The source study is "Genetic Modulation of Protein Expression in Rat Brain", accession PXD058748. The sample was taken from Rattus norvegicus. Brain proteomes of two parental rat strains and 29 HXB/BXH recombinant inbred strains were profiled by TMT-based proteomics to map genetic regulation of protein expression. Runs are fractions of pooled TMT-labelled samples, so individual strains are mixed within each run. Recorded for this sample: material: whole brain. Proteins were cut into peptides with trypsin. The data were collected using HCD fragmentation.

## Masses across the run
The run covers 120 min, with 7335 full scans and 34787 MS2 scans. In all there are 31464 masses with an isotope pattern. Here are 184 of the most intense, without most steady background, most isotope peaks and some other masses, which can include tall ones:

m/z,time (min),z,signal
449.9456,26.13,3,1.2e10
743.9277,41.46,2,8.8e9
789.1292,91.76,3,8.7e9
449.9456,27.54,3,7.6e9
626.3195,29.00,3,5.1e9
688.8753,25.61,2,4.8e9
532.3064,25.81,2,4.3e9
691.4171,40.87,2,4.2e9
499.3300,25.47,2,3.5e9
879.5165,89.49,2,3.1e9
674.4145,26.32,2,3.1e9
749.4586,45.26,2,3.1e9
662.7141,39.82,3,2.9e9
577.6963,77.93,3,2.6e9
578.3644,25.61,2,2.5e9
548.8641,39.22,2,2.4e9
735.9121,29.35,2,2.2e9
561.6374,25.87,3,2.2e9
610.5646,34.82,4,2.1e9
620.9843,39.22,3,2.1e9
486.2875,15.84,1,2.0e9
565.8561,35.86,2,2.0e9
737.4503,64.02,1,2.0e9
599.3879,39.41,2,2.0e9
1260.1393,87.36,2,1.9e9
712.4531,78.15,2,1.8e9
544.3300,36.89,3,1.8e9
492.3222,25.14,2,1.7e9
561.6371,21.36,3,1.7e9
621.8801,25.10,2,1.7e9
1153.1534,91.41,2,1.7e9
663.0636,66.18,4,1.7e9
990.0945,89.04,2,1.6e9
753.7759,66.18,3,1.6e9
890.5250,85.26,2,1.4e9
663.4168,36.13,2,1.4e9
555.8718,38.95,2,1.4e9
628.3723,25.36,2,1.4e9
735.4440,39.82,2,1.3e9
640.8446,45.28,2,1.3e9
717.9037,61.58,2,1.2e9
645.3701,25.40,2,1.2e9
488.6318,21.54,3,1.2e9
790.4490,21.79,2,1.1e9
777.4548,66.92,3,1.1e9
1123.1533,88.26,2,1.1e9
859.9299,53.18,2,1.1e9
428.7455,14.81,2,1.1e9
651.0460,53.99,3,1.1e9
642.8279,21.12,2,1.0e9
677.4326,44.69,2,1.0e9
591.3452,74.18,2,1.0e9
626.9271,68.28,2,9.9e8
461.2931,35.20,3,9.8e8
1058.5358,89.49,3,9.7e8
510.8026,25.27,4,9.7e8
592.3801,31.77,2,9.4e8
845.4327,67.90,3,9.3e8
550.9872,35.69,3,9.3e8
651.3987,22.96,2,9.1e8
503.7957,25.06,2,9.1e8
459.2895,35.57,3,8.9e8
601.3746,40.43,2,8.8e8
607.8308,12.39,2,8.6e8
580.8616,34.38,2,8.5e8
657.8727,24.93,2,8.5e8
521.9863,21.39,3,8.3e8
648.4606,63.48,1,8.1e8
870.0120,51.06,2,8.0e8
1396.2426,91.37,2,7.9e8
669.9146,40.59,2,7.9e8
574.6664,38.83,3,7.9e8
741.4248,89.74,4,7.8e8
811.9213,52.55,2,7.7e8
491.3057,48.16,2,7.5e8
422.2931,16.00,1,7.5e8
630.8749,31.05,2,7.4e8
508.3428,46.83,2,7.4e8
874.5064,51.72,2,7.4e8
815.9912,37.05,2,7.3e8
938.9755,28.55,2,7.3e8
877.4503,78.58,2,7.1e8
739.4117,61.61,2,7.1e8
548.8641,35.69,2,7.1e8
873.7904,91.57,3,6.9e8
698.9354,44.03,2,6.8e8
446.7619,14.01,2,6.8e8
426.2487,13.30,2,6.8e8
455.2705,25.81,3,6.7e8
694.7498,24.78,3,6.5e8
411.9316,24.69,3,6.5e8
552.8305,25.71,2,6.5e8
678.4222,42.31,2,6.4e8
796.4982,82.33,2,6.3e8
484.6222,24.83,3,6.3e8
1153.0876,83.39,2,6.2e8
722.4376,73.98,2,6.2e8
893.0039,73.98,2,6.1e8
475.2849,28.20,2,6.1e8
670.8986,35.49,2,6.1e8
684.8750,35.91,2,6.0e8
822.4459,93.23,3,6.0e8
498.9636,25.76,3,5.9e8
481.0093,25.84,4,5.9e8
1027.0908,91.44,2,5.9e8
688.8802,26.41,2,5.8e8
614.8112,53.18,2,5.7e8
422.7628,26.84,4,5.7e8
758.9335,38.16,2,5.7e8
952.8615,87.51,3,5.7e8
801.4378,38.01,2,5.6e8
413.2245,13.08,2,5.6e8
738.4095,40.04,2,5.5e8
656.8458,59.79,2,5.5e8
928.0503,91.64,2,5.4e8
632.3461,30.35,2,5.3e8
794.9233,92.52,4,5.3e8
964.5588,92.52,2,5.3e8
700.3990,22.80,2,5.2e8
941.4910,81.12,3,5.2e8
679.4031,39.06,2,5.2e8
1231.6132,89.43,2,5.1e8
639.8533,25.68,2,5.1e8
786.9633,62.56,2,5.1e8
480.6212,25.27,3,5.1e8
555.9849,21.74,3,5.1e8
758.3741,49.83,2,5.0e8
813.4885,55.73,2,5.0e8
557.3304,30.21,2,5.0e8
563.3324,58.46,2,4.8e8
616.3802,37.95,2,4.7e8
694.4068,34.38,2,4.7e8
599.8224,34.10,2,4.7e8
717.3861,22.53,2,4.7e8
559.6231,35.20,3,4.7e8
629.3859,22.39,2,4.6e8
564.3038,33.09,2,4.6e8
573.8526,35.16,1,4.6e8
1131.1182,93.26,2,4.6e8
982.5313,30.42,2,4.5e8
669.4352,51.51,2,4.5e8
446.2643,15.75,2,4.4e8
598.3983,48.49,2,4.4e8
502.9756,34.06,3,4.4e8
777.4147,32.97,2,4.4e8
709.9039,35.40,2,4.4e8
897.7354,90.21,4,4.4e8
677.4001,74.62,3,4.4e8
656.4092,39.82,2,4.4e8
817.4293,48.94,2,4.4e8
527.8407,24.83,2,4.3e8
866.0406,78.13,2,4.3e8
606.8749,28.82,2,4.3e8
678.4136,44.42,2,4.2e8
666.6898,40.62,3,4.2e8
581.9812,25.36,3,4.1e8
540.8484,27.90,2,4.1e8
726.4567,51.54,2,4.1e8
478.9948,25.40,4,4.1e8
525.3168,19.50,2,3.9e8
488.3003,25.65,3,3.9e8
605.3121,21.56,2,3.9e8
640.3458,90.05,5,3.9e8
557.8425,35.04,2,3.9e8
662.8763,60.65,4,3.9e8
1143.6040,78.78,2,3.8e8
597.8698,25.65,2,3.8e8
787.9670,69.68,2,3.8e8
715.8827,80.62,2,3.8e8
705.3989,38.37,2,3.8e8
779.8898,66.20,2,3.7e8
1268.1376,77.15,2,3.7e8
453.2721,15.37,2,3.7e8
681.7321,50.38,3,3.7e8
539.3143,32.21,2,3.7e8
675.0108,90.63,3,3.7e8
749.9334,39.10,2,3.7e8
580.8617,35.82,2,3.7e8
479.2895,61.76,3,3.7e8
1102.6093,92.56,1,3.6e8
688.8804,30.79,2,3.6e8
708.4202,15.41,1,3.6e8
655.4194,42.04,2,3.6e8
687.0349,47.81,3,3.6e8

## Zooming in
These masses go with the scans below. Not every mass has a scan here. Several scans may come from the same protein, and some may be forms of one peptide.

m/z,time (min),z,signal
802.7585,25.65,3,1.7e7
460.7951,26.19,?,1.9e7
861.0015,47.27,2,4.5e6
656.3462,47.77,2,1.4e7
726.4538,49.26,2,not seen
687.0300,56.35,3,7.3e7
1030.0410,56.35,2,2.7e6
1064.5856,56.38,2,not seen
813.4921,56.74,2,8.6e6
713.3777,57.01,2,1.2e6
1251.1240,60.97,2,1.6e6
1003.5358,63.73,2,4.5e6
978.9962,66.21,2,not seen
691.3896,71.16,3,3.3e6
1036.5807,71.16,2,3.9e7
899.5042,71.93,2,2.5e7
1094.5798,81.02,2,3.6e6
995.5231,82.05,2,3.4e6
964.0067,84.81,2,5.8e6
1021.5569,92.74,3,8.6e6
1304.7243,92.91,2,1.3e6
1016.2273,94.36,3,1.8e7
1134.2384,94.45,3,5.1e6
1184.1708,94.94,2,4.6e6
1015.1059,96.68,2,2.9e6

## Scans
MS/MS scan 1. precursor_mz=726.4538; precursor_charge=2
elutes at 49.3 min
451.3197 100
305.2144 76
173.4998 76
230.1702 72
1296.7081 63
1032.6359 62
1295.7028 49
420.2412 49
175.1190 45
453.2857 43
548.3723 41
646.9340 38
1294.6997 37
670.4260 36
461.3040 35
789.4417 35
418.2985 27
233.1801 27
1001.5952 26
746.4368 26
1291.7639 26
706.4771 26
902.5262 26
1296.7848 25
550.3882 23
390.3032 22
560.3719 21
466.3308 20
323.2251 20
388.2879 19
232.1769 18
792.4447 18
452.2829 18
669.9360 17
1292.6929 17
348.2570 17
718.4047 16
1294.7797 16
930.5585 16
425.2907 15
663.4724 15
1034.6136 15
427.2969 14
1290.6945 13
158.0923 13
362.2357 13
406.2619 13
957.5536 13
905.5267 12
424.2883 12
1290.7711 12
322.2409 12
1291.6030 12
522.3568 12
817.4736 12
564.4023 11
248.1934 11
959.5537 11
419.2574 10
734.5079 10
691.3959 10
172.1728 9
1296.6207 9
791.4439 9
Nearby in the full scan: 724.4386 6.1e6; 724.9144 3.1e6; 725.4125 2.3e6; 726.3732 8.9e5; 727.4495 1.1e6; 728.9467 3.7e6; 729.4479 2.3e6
Peak assignments: 451.3197 y1+, 550.3882 y2+, 663.4724 y3+, 734.5079 y4+, 1034.6136 y7+, 418.2985 b1+, 718.4047 b4+, 789.4417 b5+, 902.5262 b6+, 1001.5952 b7+, 390.3032 a1+, 305.2144 whole tag
Match: [+304.2071]-IGNEAIVK[+304.2071] [0.95]
Source protein: Zinc finger and BTB domain-containing protein 38 (Zbtb38, Q5EXX3)

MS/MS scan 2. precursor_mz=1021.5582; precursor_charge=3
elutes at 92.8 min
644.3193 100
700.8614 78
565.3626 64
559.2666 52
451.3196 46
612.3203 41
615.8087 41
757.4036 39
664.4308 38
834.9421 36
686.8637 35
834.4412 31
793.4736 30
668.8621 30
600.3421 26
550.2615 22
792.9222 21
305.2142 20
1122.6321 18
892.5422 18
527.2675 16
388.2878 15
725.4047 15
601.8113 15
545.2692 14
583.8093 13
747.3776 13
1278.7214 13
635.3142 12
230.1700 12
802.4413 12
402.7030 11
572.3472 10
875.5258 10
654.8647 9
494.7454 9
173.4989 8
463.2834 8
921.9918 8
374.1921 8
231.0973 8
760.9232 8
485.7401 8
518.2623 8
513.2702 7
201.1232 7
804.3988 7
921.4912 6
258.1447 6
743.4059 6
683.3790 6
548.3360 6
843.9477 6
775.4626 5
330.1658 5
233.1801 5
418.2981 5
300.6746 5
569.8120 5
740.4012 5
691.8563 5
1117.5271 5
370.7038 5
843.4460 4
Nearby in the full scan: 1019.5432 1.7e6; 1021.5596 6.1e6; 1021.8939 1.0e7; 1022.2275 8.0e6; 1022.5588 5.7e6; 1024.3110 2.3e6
Peak assignments: 451.3196 y1+, 565.3626 y2+, 664.4308 y3+, 793.4736 y4+, 892.5422 y5+, 1122.6321 y7+, 1278.7214 y9+, 463.2834 b2+, 600.3421 b3+, 300.6746 b3++, 747.3776 b4+, 374.1921 b4++, 804.3988 b5+, 402.7030 b5++, 494.7454 b7++, 1117.5271 b8+, 559.2666 b8++, 615.8087 b9++, 644.3193 b10++, 700.8614 b11++, 757.4036 b12++, 792.9222 b13++, 843.4460 b14++, 921.4912 b16++, 548.3360 y2-NH3+, 775.4626 y4-H2O+, 683.3790 b4-CH4SO+, 740.4012 b5-CH4SO+, 485.7401 b7-H2O++, 550.2615 b8-H2O++, 635.3142 b10-H2O++, 691.8563 b11-H2O++, 834.4412 b14-H2O++, 572.3472 a3+, 201.1232 int. TV, 231.0973 int. TE, 258.1447 int. TVG, 330.1658 int. SEI, 305.2142 whole tag, 834.9421 b14-H2O++ isotope, 843.9477 b14++ isotope, 921.9918 b16++ isotope
Match: [+304.2071]-GTHM[+15.9949]GPSEIGLLATVGVTEVEVNK[+304.2071] [0.99]
Source protein: Gephyrin (Gphn, Q03555)

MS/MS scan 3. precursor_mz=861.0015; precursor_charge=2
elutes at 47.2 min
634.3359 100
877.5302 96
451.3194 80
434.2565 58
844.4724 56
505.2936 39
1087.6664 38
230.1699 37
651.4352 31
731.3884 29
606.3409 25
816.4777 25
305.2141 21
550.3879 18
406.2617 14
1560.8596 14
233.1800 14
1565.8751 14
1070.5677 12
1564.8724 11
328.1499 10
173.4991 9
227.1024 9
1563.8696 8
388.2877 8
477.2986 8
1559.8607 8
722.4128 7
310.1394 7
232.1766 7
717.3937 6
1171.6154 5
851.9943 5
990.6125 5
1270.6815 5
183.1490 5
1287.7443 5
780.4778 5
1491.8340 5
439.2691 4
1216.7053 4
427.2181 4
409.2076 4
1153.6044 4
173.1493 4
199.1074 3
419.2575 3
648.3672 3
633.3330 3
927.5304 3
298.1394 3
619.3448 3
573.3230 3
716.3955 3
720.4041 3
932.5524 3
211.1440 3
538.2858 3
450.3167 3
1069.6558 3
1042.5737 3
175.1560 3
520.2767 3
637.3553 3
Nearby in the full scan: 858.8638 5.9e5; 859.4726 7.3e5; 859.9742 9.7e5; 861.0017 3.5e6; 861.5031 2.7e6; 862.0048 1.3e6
Peak assignments: 451.3194 y1+, 550.3879 y2+, 651.4352 y3+, 780.4778 y4+, 877.5302 y5+, 439.2691 y5++, 990.6125 y6+, 1087.6664 y7+, 1216.7053 y8+, 1287.7443 y9+, 434.2565 b1+, 505.2936 b2+, 634.3359 b3+, 731.3884 b4+, 844.4724 b5+, 1070.5677 b7+, 1171.6154 b8+, 1270.6815 b9+, 1069.6558 y7-H2O+, 1153.6044 b8-H2O+, 406.2617 a1+, 477.2986 a2+, 606.3409 a3+, 816.4777 a5+, 1042.5737 a7+, 851.9943 precursor-H2O++, 183.1490 int. PL-CO, 199.1074 int. EP-CO, 211.1440 int. PL, 227.1024 int. EP, 298.1394 int. AEP, 310.1394 int. PET-H2O, 328.1499 int. PET, 427.2181 int. PETV, 538.2858 int. PLPET, 637.3553 int. PLPETV, 305.2141 whole tag
Match: [+304.2071]-EAEPLPETVK[+304.2071] [0.99]
Source protein: Mediator of RNA polymerase II transcription subunit 6 (Med6, A0ABZ3NNJ8)

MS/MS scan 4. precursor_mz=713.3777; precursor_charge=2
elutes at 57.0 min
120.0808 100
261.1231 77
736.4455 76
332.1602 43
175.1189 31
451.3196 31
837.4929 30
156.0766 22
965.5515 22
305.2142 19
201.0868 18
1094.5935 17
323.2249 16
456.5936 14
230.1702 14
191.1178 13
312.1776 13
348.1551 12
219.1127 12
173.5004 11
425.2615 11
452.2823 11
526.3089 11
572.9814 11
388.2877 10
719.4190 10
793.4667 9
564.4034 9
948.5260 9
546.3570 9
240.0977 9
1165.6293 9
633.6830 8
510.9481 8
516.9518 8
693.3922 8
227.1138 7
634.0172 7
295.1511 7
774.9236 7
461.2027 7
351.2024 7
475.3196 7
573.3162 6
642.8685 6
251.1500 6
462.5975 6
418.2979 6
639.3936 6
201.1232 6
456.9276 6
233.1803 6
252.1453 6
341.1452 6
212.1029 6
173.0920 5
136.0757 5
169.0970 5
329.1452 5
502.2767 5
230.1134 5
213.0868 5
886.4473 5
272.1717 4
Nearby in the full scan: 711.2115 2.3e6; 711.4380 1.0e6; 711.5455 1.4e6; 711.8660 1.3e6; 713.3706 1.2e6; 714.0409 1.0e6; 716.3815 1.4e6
Peak assignments: 175.1189 y1+, 312.1776 y2+, 425.2615 y3+, 526.3089 y4+, 639.3936 y5+, 736.4455 y6+, 837.4929 y7+, 965.5515 y8+, 1094.5935 y9+, 1165.6293 y10+, 261.1231 b2+, 332.1602 b3+, 461.2027 b4+, 295.1511 y2-NH3+, 719.4190 y6-NH3+, 948.5260 y8-NH3+, 173.0920 int. AE-CO, 191.1178 int. FA-CO, 201.0868 int. AE, 212.1029 int. QT-H2O, 219.1127 int. FA, 230.1134 int. QT, 251.1500 int. LH, 329.1452 int. AEQ, 348.1551 int. FAE, 120.0808 F immonium
Match: [+42.0106]-AFAEQTPLTLHR [0.99]
Source protein: Ciliary neurotrophic factor (Cntf, P20294)

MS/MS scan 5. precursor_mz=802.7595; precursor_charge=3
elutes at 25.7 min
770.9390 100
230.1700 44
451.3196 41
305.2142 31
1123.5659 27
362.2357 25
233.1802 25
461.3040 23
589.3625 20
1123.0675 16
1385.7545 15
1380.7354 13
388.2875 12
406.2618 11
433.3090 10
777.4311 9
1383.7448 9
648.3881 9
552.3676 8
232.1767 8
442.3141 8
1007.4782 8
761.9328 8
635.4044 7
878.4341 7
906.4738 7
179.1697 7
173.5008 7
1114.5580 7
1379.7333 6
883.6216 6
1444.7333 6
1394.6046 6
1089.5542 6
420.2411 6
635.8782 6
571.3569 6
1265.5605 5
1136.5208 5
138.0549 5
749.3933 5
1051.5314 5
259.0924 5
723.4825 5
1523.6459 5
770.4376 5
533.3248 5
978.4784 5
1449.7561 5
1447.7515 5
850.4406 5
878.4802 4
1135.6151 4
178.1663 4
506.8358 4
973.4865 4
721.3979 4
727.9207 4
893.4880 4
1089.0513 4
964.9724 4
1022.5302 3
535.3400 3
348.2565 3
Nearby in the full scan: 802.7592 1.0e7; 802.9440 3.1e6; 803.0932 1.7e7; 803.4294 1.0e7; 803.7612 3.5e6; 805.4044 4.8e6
Peak assignments: 451.3196 y1+, 883.6216 y2+, 442.3141 y2++, 506.8358 y3++, 571.3569 y4++, 635.8782 y5++, 973.4865 y10++, 362.2357 b1+, 461.3040 b2+, 589.3625 b3+, 749.3933 b4+, 878.4341 b5+, 1007.4782 b6+, 1136.5208 b7+, 1265.5605 b8+, 1394.6046 b9+, 1523.6459 b10+, 978.4784 b11++, 964.9724 y10-NH3++, 433.3090 a2+, 721.3979 a4+, 850.4406 a5+, 305.2142 whole tag
Match: [+304.2071]-GVQC[+57.0215]EEEEEEK[+304.2071]K[+304.2071] [0.99]
Source protein: Gephyrin (Gphn, Q03555)

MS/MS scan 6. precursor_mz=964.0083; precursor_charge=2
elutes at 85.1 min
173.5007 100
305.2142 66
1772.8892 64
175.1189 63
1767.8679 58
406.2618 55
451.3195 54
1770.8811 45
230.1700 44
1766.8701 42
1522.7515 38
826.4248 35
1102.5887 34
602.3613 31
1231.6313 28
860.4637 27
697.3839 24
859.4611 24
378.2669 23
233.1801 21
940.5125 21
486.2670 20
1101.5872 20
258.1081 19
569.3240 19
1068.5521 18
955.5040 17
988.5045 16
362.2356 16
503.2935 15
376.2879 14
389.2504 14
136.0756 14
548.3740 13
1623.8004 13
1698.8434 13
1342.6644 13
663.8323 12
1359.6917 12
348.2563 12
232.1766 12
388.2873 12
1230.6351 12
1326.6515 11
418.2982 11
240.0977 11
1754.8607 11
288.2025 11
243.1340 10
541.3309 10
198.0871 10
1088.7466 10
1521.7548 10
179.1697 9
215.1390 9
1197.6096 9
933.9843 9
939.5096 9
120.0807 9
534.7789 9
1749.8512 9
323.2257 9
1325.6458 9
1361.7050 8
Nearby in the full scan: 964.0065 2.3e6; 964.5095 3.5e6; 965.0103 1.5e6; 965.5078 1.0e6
Peak assignments: 175.1189 y1+, 288.2025 y2+, 389.2504 y3+, 503.2935 y4+, 602.3613 y5+, 859.4611 y7+, 988.5045 y8+, 1101.5872 y9+, 1230.6351 y10+, 1521.7548 y12+, 406.2618 b1+, 569.3240 b2+, 697.3839 b3+, 826.4248 b4+, 939.5096 b5+, 1068.5521 b6+, 1325.6458 b8+, 486.2670 y4-NH3+, 378.2669 a1+, 541.3309 a2+, 136.0756 Y immonium, 305.2142 whole tag, 1326.6515 b8+ isotope
Match: [+304.2071]-TYQELEQEVNTLR [0.99]
Source protein: RAS guanyl-releasing protein 1 (Rasgrp1, Q9R1K8)

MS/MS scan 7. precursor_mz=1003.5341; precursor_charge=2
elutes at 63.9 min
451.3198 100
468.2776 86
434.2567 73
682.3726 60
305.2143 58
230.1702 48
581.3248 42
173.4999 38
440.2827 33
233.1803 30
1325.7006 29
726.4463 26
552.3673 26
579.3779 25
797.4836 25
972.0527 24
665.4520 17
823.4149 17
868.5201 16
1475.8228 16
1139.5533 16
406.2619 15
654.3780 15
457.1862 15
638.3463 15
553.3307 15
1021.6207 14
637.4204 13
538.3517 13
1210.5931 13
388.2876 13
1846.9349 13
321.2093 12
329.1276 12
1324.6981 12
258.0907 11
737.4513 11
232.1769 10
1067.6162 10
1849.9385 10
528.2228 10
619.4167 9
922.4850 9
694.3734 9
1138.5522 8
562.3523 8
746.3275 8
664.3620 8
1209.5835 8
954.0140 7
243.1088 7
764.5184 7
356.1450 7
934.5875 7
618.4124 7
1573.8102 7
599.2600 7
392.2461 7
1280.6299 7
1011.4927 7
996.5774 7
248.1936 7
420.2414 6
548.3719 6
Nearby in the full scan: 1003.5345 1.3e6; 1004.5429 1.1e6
Peak assignments: 451.3198 y1+, 579.3779 y2+, 726.4463 y3+, 797.4836 y4+, 868.5201 y5+, 996.5774 y6+, 1067.6162 y7+, 1324.6981 y9+, 434.2567 b1+, 581.3248 b2+, 682.3726 b3+, 1138.5522 b7+, 1209.5835 b8+, 1280.6299 b9+, 562.3523 y2-NH3+, 664.3620 b3-H2O+, 406.2619 a1+, 553.3307 a2+, 654.3780 a3+, 329.1276 int. PC[+57.0215]A, 457.1862 int. PC[+57.0215]AQ, 528.2228 int. PC[+57.0215]AQA, 599.2600 int. PC[+57.0215]AQAA, 305.2143 whole tag
Match: [+304.2071]-EFTPC[+57.0215]AQAAFQK[+304.2071] [0.99]
Source protein: Hemoglobin subunit beta-2 (P11517) (or a close relative)

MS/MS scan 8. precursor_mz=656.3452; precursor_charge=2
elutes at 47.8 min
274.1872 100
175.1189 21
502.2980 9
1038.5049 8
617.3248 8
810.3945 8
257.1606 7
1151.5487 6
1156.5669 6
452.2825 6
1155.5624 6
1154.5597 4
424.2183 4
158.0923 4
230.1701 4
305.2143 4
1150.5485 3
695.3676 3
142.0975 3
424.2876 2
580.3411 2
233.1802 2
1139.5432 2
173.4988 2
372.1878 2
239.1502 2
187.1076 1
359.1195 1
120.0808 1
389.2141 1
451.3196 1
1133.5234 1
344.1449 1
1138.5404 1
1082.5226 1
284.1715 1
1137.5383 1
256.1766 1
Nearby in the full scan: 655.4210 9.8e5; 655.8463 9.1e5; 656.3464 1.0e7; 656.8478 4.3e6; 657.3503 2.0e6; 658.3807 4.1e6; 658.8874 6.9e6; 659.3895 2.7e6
Peak assignments: 175.1189 y1+, 274.1872 y2+, 389.2141 y3+, 502.2980 y4+, 617.3248 y5+, 452.2825 b1+, 580.3411 b2+, 695.3676 b3+, 810.3945 b4+, 1038.5049 b6+, 158.0923 y1-NH3+, 256.1766 y2-H2O+, 257.1606 y2-NH3+, 372.1878 y3-NH3+, 424.2876 a1+, 344.1449 int. DDL, 359.1195 int. QDD, 120.0808 F immonium, 305.2143 whole tag
Match: [+304.2071]-FQDDLDVR [0.99]
Source protein: Ras GTPase-activating protein 3 (Rasa3, Q9QYJ2)

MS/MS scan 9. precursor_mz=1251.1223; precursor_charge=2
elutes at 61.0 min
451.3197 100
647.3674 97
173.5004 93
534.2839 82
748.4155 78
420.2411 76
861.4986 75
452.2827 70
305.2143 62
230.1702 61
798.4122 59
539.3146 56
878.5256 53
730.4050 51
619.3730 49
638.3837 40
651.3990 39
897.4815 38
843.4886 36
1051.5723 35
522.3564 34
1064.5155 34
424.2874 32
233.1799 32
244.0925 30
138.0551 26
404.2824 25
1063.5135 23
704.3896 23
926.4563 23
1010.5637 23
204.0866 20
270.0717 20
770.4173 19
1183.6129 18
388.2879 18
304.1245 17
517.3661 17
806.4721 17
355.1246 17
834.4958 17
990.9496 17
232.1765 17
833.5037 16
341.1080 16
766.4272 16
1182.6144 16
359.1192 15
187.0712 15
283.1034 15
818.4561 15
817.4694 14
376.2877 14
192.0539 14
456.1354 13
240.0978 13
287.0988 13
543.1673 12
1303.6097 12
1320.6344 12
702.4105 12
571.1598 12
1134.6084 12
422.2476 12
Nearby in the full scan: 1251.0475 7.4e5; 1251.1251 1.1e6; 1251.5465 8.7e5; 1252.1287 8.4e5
Peak assignments: 451.3197 y1+, 522.3564 y2+, 651.3990 y3+, 766.4272 y4+, 926.4563 y5+, 1063.5135 y6+, 452.2827 b1+, 539.3146 b2+, 638.3837 b3+, 798.4122 b4+, 897.4815 b5+, 1010.5637 b6+, 1182.6144 b8+, 748.4155 y4-H2O+, 424.2874 a1+, 770.4173 a4+, 305.2143 whole tag, 1183.6129 b8+ isotope
Match: [+304.2071]-FSVC[+57.0215]VLGDQQHC[+57.0215]DEAK[+304.2071] [0.99]
Source protein: Large ribosomal subunit protein uL1 (Rpl10a, P62907)

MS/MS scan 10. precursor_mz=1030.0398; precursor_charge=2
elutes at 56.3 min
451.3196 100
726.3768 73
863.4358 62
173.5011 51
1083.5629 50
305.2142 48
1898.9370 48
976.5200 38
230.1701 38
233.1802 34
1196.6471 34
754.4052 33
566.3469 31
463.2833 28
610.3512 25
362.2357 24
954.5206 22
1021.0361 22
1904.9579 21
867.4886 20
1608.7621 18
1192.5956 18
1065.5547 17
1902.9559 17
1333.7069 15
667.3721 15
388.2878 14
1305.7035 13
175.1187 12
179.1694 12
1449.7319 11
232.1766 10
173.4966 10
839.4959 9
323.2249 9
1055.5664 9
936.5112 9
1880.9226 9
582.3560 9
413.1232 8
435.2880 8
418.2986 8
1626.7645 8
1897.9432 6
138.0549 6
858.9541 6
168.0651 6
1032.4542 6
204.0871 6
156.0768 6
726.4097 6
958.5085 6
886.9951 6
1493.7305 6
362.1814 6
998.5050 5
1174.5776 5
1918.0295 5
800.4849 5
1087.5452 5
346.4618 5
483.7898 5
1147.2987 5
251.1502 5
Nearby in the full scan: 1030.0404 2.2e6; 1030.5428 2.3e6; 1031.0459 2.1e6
Peak assignments: 451.3196 y1+, 566.3469 y2+, 726.3768 y3+, 863.4358 y4+, 976.5200 y5+, 1192.5956 y7+, 1449.7319 y10+, 362.2357 b1+, 463.2833 b2+, 610.3512 b3+, 667.3721 b4+, 754.4052 b5+, 867.4886 b6+, 954.5206 b7+, 1083.5629 b8+, 1196.6471 b9+, 1333.7069 b10+, 1493.7305 b11+, 1608.7621 b12+, 958.5085 y5-H2O+, 1087.5452 y6-H2O+, 1174.5776 y7-H2O+, 936.5112 b7-H2O+, 1065.5547 b8-H2O+, 435.2880 a2+, 582.3560 a3+, 726.4097 a5+, 839.4959 a6+, 1055.5664 a8+, 1305.7035 a10+, 1021.0361 precursor-H2O++, 251.1502 int. LH, 413.1232 int. HC[+57.0215]D, 305.2142 whole tag
Match: [+304.2071]-GTFGSLSELHC[+57.0215]DK[+304.2071] [0.99]
Source protein: a variant or close relative of Hemoglobin subunit beta-2 (P11517)

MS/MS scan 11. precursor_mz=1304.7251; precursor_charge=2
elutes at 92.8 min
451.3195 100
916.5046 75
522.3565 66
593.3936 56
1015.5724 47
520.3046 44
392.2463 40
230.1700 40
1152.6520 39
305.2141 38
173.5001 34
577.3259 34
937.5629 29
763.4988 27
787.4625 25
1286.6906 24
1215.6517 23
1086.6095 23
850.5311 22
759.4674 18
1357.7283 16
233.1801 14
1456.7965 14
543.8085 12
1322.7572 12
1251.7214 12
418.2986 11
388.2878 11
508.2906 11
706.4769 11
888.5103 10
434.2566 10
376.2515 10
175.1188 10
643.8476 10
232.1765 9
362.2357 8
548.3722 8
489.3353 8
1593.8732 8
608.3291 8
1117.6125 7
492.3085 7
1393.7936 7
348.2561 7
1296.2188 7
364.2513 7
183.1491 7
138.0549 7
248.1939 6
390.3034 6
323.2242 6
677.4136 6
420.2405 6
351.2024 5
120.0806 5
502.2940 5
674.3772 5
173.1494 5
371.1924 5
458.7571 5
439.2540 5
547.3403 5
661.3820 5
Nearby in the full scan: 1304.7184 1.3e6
Peak assignments: 451.3195 y1+, 522.3565 y2+, 593.3936 y3+, 706.4769 y4+, 763.4988 y5+, 850.5311 y6+, 937.5629 y7+, 1152.6520 y9+, 1251.7214 y10+, 1322.7572 y11+, 1393.7936 y12+, 1593.8732 y14+, 392.2463 b1+, 520.3046 b2+, 577.3259 b3+, 674.3772 b4+, 787.4625 b5+, 916.5046 b6+, 1015.5724 b7+, 1086.6095 b8+, 1215.6517 b9+, 1286.6906 b10+, 1357.7283 b11+, 1456.7965 b12+, 502.2940 b2-H2O+, 364.2513 a1+, 492.3085 a2+, 759.4674 a5+, 888.5103 a6+, 1296.2188 precursor-NH3++, 371.1924 int. VAEA, 439.2540 int. PLEV, 305.2141 whole tag
Match: [+304.2071]-SQGPLEVAEAAVSQSSGLAAK[+304.2071] [0.99]
Source protein: Core histone macro-H2A (Macroh2a2, B1WC28)

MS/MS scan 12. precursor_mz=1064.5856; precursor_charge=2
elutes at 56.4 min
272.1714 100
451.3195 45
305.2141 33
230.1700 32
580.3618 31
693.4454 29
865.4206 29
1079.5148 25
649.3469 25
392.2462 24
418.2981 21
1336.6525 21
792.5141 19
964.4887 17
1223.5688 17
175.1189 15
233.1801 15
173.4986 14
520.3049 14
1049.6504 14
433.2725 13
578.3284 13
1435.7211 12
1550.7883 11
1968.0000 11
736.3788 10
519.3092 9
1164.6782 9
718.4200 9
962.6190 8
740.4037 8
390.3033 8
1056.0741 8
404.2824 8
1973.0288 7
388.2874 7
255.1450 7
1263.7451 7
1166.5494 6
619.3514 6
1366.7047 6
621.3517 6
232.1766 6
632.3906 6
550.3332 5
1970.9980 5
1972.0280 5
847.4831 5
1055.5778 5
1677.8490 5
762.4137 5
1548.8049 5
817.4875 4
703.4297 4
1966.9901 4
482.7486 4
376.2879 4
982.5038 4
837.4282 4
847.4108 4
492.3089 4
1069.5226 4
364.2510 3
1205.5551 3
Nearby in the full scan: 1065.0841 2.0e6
Peak assignments: 451.3195 y1+, 580.3618 y2+, 693.4454 y3+, 792.5141 y4+, 962.6190 y6+, 1049.6504 y7+, 1164.6782 y8+, 1263.7451 y9+, 392.2462 b1+, 520.3049 b2+, 649.3469 b3+, 736.3788 b4+, 865.4206 b5+, 964.4887 b6+, 1079.5148 b7+, 1166.5494 b8+, 1223.5688 b9+, 1336.6525 b10+, 1435.7211 b11+, 1548.8049 b12+, 1677.8490 b13+, 847.4108 b5-H2O+, 1205.5551 b9-H2O+, 364.2510 a1+, 492.3089 a2+, 621.3517 a3+, 837.4282 a5+, 1055.5778 precursor-H2O++, 1056.0741 precursor-NH3++, 305.2141 whole tag
Match: [+304.2071]-SQESEVDSGIVIEK[+304.2071] [0.99]
Source protein: Two pore calcium channel protein 1 (Tpcn1, Q9WTN5)

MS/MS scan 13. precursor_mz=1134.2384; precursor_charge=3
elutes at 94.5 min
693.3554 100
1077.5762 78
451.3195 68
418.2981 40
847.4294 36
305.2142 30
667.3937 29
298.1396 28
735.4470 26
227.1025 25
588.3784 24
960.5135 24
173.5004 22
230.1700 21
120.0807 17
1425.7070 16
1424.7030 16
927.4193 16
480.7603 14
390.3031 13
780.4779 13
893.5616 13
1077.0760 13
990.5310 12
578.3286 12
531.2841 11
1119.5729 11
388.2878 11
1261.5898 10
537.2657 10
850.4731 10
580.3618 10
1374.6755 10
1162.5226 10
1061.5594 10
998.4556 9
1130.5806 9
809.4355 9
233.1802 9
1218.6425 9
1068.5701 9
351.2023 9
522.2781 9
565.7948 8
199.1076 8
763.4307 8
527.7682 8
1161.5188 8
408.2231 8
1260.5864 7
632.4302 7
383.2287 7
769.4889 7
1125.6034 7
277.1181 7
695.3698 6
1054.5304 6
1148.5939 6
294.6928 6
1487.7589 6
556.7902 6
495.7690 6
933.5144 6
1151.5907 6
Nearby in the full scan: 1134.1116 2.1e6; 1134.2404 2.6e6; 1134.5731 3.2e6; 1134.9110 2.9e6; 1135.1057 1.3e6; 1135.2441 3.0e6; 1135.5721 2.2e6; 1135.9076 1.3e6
Peak assignments: 451.3195 y1+, 588.3784 y2+, 294.6928 y2++, 735.4470 y3+, 850.4731 y4+, 1054.5304 y6+, 527.7682 y6++, 418.2981 b1+, 578.3286 b2+, 693.3554 b3+, 847.4294 b5+, 960.5135 b6+, 1061.5594 b7+, 1148.5939 b8+, 1424.7030 b10+, 933.5144 y5-CH4SO+, 990.5310 y6-CH4SO+, 495.7690 y6-CH4SO++, 1119.5729 y7-CH4SO+, 1218.6425 y8-CH4SO+, 1130.5806 b8-H2O+, 390.3031 a1+, 199.1076 int. EP-CO, 227.1025 int. EP, 277.1181 int. FE, 298.1396 int. PEA, 120.0807 F immonium, 305.2142 whole tag, 1425.7070 b10+ isotope
Match: [+304.2071]-IC[+57.0215]DPGLTSFEPEALGNLVEGM[+15.9949]DFHK[+304.2071] [0.99]
Source protein: Calcium/calmodulin-dependent protein kinase type II subunit gamma (Camk2g, P11730)

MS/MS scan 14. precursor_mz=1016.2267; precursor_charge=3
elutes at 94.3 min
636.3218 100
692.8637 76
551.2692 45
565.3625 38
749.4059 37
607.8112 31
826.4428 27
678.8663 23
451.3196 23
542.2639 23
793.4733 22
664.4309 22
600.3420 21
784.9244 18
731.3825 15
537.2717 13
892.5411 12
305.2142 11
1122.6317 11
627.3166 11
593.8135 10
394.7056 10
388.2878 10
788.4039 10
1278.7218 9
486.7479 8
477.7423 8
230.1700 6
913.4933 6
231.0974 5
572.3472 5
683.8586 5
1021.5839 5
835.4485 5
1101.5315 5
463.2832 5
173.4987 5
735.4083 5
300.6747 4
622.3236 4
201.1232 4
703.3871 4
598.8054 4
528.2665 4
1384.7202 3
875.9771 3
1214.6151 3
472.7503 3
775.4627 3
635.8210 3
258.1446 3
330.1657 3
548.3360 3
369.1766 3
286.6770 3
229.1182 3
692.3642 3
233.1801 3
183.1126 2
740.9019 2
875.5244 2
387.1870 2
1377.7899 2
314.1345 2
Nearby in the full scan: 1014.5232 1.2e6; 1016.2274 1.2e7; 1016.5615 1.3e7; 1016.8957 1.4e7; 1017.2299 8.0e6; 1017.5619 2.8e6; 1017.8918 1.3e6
Relative to scan 2, this peptide measures about 15.99 Da lighter. Shared peaks include scan 2's b3++, y1+, y2+, y3+, y4+, y5+, y7+ and y9+. Moved by the same mass, divided by the ion's charge: that scan's b4+ to 731.3825, b5+ to 788.4039, b5++ to 394.7056, b7++ to 486.7479, b8+ to 1101.5315.
Peak assignments: 451.3196 y1+, 565.3625 y2+, 664.4309 y3+, 793.4733 y4+, 892.5411 y5+, 1021.5839 y6+, 1122.6317 y7+, 1278.7218 y9+, 1377.7899 y10+, 463.2832 b2+, 600.3420 b3+, 300.6747 b3++, 731.3825 b4+, 788.4039 b5+, 394.7056 b5++, 486.7479 b7++, 1101.5315 b8+, 551.2692 b8++, 1214.6151 b9+, 607.8112 b9++, 636.3218 b10++, 1384.7202 b11+, 692.8637 b11++, 749.4059 b12++, 784.9244 b13++, 835.4485 b14++, 913.4933 b16++, 548.3360 y2-NH3+, 775.4627 y4-H2O+, 477.7423 b7-H2O++, 542.2639 b8-H2O++, 598.8054 b9-H2O++, 627.3166 b10-H2O++, 683.8586 b11-H2O++, 826.4428 b14-H2O++, 875.9771 b15-H2O++, 572.3472 a3+, 703.3871 a4+, 183.1126 int. TV-H2O, 201.1232 int. TV, 229.1182 int. EV, 231.0974 int. TE, 258.1446 int. TVG, 314.1345 int. PSE, 330.1657 int. SEI, 387.1870 int. SEIG, 305.2142 whole tag
Match: [+304.2071]-GTHMGPSEIGLLATVGVTEVEVNK[+304.2071] [0.99]
Source protein: Gephyrin (Gphn, Q03555)

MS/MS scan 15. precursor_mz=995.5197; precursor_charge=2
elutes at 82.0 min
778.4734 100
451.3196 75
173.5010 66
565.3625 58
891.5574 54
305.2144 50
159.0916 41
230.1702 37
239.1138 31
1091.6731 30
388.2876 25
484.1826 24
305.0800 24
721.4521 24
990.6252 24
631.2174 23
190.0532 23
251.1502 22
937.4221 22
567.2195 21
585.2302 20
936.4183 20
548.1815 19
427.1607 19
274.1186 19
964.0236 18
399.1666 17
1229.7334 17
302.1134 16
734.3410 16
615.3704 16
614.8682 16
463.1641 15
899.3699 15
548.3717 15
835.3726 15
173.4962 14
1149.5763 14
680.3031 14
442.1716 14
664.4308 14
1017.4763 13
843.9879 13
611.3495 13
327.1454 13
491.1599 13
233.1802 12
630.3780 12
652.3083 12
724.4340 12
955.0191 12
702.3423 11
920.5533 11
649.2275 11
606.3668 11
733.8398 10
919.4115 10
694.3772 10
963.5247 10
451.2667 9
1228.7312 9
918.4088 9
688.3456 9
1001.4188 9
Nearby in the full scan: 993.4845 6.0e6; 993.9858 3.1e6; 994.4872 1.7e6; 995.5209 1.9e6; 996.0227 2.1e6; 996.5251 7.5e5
Peak assignments: 451.3196 y1+, 565.3625 y2+, 664.4308 y3+, 721.4521 y4+, 778.4734 y5+, 891.5574 y6+, 990.6252 y7+, 1091.6731 y8+, 1228.7312 y9+, 614.8682 y9++, 190.0532 b1+, 305.0800 b2+, 491.1599 b3+, 548.1815 b4+, 649.2275 b5+, 899.3699 b7+, 427.1607 b3-CH4SO+, 484.1826 b4-CH4SO+, 585.2302 b5-CH4SO+, 631.2174 b5-H2O+, 835.3726 b7-CH4SO+, 936.4183 b8-CH4SO+, 463.1641 a3+, 963.5247 precursor-CH4SO++, 239.1138 int. HT, 251.1502 int. LH, 274.1186 int. DW-CO, 302.1134 int. DW, 451.2667 int. LHTV, 159.0916 W immonium, 305.2144 whole tag, 615.3704 y9++ isotope, 937.4221 b8-CH4SO+ isotope, 964.0236 precursor-CH4SO++ isotope
Match: [+42.0106]-M[+15.9949]DWGTLHTVIGGVNK[+304.2071] [0.99]
Source protein: Gap junction protein (Gjb6, A6KHB2)

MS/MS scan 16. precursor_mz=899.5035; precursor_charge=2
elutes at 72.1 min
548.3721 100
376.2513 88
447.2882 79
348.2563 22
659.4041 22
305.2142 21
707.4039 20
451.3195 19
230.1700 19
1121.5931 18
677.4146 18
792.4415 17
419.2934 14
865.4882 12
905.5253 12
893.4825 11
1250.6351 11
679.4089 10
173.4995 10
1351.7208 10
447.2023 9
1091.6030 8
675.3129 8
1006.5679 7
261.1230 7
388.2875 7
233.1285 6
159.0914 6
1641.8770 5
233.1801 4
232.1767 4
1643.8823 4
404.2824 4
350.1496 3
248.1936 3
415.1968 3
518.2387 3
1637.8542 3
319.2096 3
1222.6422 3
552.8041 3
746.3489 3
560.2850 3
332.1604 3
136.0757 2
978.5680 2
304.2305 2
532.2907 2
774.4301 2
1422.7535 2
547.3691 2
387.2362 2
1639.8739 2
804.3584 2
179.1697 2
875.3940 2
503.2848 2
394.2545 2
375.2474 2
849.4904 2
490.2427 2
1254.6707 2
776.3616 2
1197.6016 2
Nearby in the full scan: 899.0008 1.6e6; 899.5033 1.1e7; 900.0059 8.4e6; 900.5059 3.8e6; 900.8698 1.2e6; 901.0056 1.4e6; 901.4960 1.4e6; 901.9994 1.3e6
Peak assignments: 451.3195 y1+, 548.3721 y2+, 677.4146 y3+, 792.4415 y4+, 905.5253 y5+, 1091.6030 y6+, 1254.6707 y7+, 1351.7208 y8+, 1422.7535 y9+, 376.2513 b1+, 447.2882 b2+, 707.4039 b4+, 893.4825 b5+, 1006.5679 b6+, 1121.5931 b7+, 1250.6351 b8+, 659.4041 y3-H2O+, 774.4301 y4-H2O+, 348.2563 a1+, 419.2934 a2+, 679.4089 a4+, 865.4882 a5+, 978.5680 a6+, 1222.6422 a8+, 233.1285 int. PY-CO, 261.1230 int. PY, 332.1604 int. APY, 350.1496 int. YW, 415.1968 int. WLD, 447.2023 int. PYW, 518.2387 int. APYW, 560.2850 int. PYWL, 675.3129 int. PYWLD, 804.3584 int. PYWLDE, 136.0757 Y immonium, 159.0914 W immonium, 305.2142 whole tag
Match: [+304.2071]-AAPYWLDEPK[+304.2071] [0.99]
Source protein: Neurofascin (Nfasc, P97685)

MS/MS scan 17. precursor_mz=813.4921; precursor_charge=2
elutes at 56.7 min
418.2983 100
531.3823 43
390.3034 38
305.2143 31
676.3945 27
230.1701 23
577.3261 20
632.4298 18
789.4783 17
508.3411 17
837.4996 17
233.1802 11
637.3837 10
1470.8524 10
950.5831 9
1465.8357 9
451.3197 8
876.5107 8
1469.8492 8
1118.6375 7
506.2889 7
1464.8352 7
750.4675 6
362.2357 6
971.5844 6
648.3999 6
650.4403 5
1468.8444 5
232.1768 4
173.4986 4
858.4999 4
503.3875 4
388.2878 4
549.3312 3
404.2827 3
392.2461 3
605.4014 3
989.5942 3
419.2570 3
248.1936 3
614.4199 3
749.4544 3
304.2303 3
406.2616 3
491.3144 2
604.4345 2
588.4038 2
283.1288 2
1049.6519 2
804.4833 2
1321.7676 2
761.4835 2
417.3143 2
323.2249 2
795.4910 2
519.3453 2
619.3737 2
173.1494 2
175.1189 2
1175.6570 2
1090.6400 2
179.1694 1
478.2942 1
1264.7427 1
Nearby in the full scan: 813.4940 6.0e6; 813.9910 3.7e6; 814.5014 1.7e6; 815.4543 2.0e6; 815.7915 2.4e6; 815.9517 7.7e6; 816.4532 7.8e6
Peak assignments: 451.3197 y1+, 508.3411 y2+, 637.3837 y3+, 750.4675 y4+, 837.4996 y5+, 419.2570 y5++, 1049.6519 y7+, 392.2461 b1+, 506.2889 b2+, 577.3261 b3+, 789.4783 b5+, 876.5107 b6+, 989.5942 b7+, 1118.6375 b8+, 1175.6570 b9+, 491.3144 y2-NH3+, 619.3737 y3-H2O+, 858.4999 b6-H2O+, 971.5844 b7-H2O+, 478.2942 a2+, 549.3312 a3+, 761.4835 a5+, 1090.6400 a8+, 804.4833 precursor-H2O++, 305.2143 whole tag
Match: [+304.2071]-SNALVSIEGK[+304.2071] [0.65] or [+304.2071]-SNALSVIEGK[+304.2071] [0.10]

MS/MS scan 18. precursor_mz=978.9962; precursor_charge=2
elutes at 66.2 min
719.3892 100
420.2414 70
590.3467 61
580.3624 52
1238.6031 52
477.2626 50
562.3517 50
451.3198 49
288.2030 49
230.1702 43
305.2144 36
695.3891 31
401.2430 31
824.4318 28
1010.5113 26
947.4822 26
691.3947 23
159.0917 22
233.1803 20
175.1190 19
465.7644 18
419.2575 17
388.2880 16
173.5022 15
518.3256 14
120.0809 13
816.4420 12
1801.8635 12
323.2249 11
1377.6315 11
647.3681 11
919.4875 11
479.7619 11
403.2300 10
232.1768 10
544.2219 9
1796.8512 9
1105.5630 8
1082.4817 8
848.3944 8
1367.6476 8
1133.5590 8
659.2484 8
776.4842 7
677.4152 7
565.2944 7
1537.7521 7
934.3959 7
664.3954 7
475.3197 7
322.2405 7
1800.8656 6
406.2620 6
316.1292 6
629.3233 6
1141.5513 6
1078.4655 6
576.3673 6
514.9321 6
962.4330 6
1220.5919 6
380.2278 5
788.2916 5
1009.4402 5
Peak assignments: 451.3198 y1+, 580.3624 y2+, 695.3891 y3+, 824.4318 y4+, 1010.5113 y5+, 1141.5513 y6+, 1238.6031 y7+, 1367.6476 y8+, 1537.7521 y10+, 420.2414 b1+, 477.2626 b2+, 590.3467 b3+, 719.3892 b4+, 816.4420 b5+, 947.4822 b6+, 1133.5590 b7+, 1377.6315 b9+, 1220.5919 y7-H2O+, 562.3517 a3+, 691.3947 a4+, 919.4875 a6+, 1105.5630 a7+, 316.1292 int. WE, 544.2219 int. EPMW, 659.2484 int. PMWED, 788.2916 int. PMWEDE, 159.0917 W immonium, 305.2144 whole tag
Match: [+304.2071]-DGIEPMWEDEK[+304.2071] [0.99]
Source protein: Eukaryotic translation initiation factor 4E (Eif4e, P63074)

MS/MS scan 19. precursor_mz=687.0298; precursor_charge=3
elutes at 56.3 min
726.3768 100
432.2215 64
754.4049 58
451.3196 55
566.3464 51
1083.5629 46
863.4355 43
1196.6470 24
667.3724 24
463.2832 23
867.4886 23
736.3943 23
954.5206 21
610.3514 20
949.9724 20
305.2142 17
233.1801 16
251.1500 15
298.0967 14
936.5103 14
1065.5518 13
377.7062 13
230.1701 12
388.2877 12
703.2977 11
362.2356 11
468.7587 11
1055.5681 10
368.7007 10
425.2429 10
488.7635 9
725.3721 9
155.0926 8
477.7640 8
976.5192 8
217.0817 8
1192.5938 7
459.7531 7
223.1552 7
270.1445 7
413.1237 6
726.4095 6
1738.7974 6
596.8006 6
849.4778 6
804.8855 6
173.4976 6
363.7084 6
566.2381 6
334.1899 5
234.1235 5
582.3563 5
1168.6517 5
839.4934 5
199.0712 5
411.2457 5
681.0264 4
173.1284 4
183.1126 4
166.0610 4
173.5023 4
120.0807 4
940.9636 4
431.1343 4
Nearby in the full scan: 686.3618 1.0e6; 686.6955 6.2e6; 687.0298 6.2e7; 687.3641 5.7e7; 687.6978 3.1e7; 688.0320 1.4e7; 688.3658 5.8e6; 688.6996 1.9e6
Same neutral mass as scan 10, in a different charge state and at about the same time. Recurring here: scan 10's b8+, b9+, y1+, y2+, y3+, y4+, y5+ and y7+.
Peak assignments: 451.3196 y1+, 566.3464 y2+, 726.3768 y3+, 863.4355 y4+, 432.2215 y4++, 976.5192 y5+, 488.7635 y5++, 1192.5938 y7+, 596.8006 y7++, 725.3721 y10++, 362.2356 b1+, 463.2832 b2+, 610.3514 b3+, 667.3724 b4+, 754.4049 b5+, 867.4886 b6+, 954.5206 b7+, 1083.5629 b8+, 1196.6470 b9+, 804.8855 b12++, 736.3943 b5-H2O+, 849.4778 b6-H2O+, 936.5103 b7-H2O+, 1065.5518 b8-H2O+, 582.3563 a3+, 726.4095 a5+, 839.4934 a6+, 1055.5681 a8+, 1168.6517 a9+, 681.0264 precursor-H2O+++, 199.0712 int. SE-H2O, 217.0817 int. SE, 223.1552 int. LH-CO, 251.1500 int. LH, 298.0967 int. HC[+57.0215], 413.1237 int. HC[+57.0215]D, 120.0807 F immonium, 305.2142 whole tag
Match: [+304.2071]-GTFGSLSELHC[+57.0215]DK[+304.2071] [0.99]
Source protein: a variant or close relative of Hemoglobin subunit beta-2 (P11517)

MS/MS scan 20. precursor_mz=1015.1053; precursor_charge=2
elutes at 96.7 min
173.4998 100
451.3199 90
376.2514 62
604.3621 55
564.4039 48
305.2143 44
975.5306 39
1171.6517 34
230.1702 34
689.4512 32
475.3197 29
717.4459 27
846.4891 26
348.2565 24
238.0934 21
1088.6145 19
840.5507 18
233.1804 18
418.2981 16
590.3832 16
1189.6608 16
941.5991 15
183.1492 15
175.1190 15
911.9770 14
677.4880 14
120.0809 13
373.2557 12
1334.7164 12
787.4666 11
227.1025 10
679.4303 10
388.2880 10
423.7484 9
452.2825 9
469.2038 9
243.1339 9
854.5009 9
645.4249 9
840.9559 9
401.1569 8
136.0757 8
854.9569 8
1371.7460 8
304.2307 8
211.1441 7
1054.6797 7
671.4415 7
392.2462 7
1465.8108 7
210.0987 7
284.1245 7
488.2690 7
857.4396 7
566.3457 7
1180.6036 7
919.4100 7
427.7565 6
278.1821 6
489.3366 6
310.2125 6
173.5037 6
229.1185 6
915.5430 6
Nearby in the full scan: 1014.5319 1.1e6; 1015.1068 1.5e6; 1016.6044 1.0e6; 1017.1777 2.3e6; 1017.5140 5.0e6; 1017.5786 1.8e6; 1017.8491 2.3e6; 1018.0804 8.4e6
Peak assignments: 451.3199 y1+, 564.4039 y2+, 677.4880 y3+, 840.5507 y4+, 941.5991 y5+, 1054.6797 y6+, 376.2514 b1+, 475.3197 b2+, 604.3621 b3+, 717.4459 b4+, 846.4891 b5+, 975.5306 b6+, 1088.6145 b7+, 1189.6608 b8+, 1465.8108 b10+, 1171.6517 b8-H2O+, 1334.7164 b9-H2O+, 348.2565 a1+, 689.4512 a4+, 229.1185 int. VE, 243.1339 int. EI, 136.0757 Y immonium, 305.2143 whole tag
Match: [+304.2071]-AVEIEELTYIIK[+304.2071] [0.99]
Source protein: Syntaxin-5 (Stx5, Q08851)

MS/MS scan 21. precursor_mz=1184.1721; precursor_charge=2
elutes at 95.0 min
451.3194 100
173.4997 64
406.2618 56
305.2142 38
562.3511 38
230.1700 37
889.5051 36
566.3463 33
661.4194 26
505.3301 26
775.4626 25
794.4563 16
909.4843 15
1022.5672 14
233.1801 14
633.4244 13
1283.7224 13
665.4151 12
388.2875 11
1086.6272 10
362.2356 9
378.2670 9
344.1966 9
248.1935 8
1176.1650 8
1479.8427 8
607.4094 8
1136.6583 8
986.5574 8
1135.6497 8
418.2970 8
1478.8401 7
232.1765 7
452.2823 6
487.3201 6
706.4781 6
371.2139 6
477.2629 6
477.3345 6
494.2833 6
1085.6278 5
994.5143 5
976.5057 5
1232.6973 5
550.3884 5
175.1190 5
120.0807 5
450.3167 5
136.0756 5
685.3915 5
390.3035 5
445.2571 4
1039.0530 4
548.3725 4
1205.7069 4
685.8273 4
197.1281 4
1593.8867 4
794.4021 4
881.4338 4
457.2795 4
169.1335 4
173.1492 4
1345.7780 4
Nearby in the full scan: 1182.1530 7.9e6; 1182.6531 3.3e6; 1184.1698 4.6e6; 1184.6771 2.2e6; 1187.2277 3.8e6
Peak assignments: 451.3194 y1+, 566.3463 y2+, 665.4151 y3+, 794.4563 y4+, 909.4843 y5+, 1022.5672 y6+, 1135.6497 y7+, 1478.8401 y10+, 406.2618 b1+, 505.3301 b2+, 562.3511 b3+, 661.4194 b4+, 775.4626 b5+, 889.5051 b6+, 986.5574 b7+, 1085.6278 b8+, 1232.6973 b9+, 1345.7780 b10+, 487.3201 b2-H2O+, 378.2670 a1+, 477.3345 a2+, 633.4244 a4+, 169.1335 int. PV-CO, 197.1281 int. PV, 344.1966 int. PVF, 457.2795 int. PVFL, 685.3915 int. PVFLLD, 120.0807 F immonium, 305.2142 whole tag, 1136.6583 y7+ isotope, 1479.8427 y10+ isotope
Match: [+304.2071]-TVGVNNPVFLLDEVDK[+304.2071] [0.99]
Source protein: Lon protease homolog 2, peroxisomal (Lonp2, Q3MIB4)

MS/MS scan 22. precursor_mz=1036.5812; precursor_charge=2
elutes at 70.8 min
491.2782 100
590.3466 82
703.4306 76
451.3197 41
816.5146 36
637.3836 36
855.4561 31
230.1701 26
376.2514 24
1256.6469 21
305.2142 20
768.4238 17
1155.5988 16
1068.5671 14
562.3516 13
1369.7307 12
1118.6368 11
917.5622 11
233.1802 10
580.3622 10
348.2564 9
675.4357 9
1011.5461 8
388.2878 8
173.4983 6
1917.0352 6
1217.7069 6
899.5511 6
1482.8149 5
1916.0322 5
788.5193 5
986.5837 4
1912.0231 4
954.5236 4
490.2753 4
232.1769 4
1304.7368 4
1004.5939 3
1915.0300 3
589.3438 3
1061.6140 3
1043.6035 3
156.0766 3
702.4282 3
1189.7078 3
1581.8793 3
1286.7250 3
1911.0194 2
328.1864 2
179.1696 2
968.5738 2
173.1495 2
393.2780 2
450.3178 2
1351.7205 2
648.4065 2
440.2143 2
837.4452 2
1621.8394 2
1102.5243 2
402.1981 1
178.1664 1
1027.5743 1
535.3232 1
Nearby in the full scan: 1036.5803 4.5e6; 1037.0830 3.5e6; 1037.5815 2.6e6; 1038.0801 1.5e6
Peak assignments: 451.3197 y1+, 580.3622 y2+, 637.3836 y3+, 768.4238 y4+, 855.4561 y5+, 954.5236 y6+, 1011.5461 y7+, 1068.5671 y8+, 1155.5988 y9+, 1256.6469 y10+, 1369.7307 y11+, 1482.8149 y12+, 1581.8793 y13+, 376.2514 b1+, 491.2782 b2+, 590.3466 b3+, 703.4306 b4+, 816.5146 b5+, 917.5622 b6+, 1004.5939 b7+, 1061.6140 b8+, 1118.6368 b9+, 1217.7069 b10+, 1304.7368 b11+, 1621.8394 b14+, 837.4452 y5-H2O+, 1351.7205 y11-H2O+, 899.5511 b6-H2O+, 986.5837 b7-H2O+, 1043.6035 b8-H2O+, 1286.7250 b11-H2O+, 348.2564 a1+, 562.3516 a3+, 675.4357 a4+, 788.5193 a5+, 1189.7078 a10+, 1027.5743 precursor-H2O++, 328.1864 int. DVI, 305.2142 whole tag
Match: [+304.2071]-ADVIITSGGVSMGEK[+304.2071] [0.99]
Source protein: Gephyrin (Gphn, Q03555)

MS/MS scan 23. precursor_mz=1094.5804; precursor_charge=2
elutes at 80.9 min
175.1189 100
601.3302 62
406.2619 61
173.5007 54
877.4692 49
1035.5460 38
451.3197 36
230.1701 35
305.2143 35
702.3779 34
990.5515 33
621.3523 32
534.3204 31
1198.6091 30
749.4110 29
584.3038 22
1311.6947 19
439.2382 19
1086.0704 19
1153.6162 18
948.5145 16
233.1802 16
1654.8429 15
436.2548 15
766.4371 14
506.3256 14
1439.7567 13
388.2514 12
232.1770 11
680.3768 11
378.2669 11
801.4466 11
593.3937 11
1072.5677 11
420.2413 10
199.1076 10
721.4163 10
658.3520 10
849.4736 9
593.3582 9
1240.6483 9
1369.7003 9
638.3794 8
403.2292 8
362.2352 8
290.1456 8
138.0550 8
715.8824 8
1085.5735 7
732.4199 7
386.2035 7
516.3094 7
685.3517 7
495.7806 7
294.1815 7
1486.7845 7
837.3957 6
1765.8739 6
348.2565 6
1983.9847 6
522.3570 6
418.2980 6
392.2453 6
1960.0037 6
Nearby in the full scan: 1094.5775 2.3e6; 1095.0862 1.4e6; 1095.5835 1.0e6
Peak assignments: 175.1189 y1+, 290.1456 y2+, 403.2292 y3+, 601.3302 y5+, 702.3779 y6+, 801.4466 y7+, 948.5145 y8+, 1035.5460 y9+, 1198.6091 y10+, 1311.6947 y11+, 1439.7567 y12+, 1654.8429 y14+, 406.2619 b1+, 534.3204 b2+, 621.3523 b3+, 749.4110 b4+, 877.4692 b5+, 990.5515 b6+, 1153.6162 b7+, 1240.6483 b8+, 1486.7845 b10+, 386.2035 y3-NH3+, 584.3038 y5-NH3+, 685.3517 y6-NH3+, 1765.8739 y15-NH3+, 516.3094 b2-H2O+, 1369.7003 b9-H2O+, 378.2669 a1+, 506.3256 a2+, 593.3582 a3+, 721.4163 a4+, 849.4736 a5+, 1085.5735 precursor-H2O++, 1086.0704 precursor-NH3++, 199.1076 int. TP, 305.2143 whole tag
Match: [+304.2071]-TQSQQLYSFVTPTLDR [0.99]
Source protein: Plexin-A3 (Plxna3, D3ZPX4)

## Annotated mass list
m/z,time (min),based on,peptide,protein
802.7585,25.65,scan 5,[+304.2071]-GVQC[+57.0215]EEEEEEK[+304.2071]K[+304.2071],Gphn
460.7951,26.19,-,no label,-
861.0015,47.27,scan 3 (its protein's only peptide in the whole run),[+304.2071]-EAEPLPETVK[+304.2071],Med6 (rests on one peptide)
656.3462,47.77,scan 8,[+304.2071]-FQDDLDVR,Rasa3
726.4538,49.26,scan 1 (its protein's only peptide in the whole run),[+304.2071]-IGNEAIVK[+304.2071],Zbtb38 (rests on one peptide)
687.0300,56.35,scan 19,[+304.2071]-GTFGSLSELHC[+57.0215]DK[+304.2071],a variant or close relative of Hemoglobin subunit beta-2 (P11517)
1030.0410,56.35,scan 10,[+304.2071]-GTFGSLSELHC[+57.0215]DK[+304.2071],a variant or close relative of Hemoglobin subunit beta-2 (P11517)
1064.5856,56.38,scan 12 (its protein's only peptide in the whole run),[+304.2071]-SQESEVDSGIVIEK[+304.2071],Tpcn1 (rests on one peptide)
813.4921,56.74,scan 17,[+304.2071]-SNALVSIEGK[+304.2071] (uncertain),-
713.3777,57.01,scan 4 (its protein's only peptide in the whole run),[+42.0106]-AFAEQTPLTLHR,Cntf (rests on one peptide)
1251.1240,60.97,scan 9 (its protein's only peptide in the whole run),[+304.2071]-FSVC[+57.0215]VLGDQQHC[+57.0215]DEAK[+304.2071],Rpl10a (rests on one peptide)
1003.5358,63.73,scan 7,[+304.2071]-EFTPC[+57.0215]AQAAFQK[+304.2071],Hemoglobin subunit beta-2 (P11517) (or a close relative)
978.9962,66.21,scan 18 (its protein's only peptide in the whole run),[+304.2071]-DGIEPMWEDEK[+304.2071],Eif4e (rests on one peptide)
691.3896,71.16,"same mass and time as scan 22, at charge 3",[+304.2071]-ADVIITSGGVSMGEK[+304.2071],Gphn
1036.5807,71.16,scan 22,[+304.2071]-ADVIITSGGVSMGEK[+304.2071],Gphn
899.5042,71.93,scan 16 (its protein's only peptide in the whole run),[+304.2071]-AAPYWLDEPK[+304.2071],Nfasc (rests on one peptide)
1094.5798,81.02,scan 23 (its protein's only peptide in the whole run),[+304.2071]-TQSQQLYSFVTPTLDR,Plxna3 (rests on one peptide)
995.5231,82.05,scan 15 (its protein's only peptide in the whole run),[+42.0106]-M[+15.9949]DWGTLHTVIGGVNK[+304.2071],Gjb6 (rests on one peptide)
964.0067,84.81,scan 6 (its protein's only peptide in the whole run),[+304.2071]-TYQELEQEVNTLR,Rasgrp1 (rests on one peptide)
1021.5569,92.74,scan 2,[+304.2071]-GTHM[+15.9949]GPSEIGLLATVGVTEVEVNK[+304.2071],Gphn
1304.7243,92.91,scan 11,[+304.2071]-SQGPLEVAEAAVSQSSGLAAK[+304.2071],Macroh2a2
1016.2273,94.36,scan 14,[+304.2071]-GTHMGPSEIGLLATVGVTEVEVNK[+304.2071],Gphn
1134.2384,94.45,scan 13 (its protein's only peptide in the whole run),[+304.2071]-IC[+57.0215]DPGLTSFEPEALGNLVEGM[+15.9949]DFHK[+304.2071],Camk2g (rests on one peptide)
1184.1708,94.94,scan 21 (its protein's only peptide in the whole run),[+304.2071]-TVGVNNPVFLLDEVDK[+304.2071],Lonp2 (rests on one peptide)
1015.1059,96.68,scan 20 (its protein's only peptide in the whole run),[+304.2071]-AVEIEELTYIIK[+304.2071],Stx5 (rests on one peptide)

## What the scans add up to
- Scans 2, 5, 14 and 22: 3 peptides of Gephyrin (Gphn, Q03555). These scans cover residues 222-233, 506-529 and 597-611 of its 768 residues.
- Scans 7, 10 and 19: 2 peptides of Hemoglobin subunit beta-2 (P11517) or of its close relatives.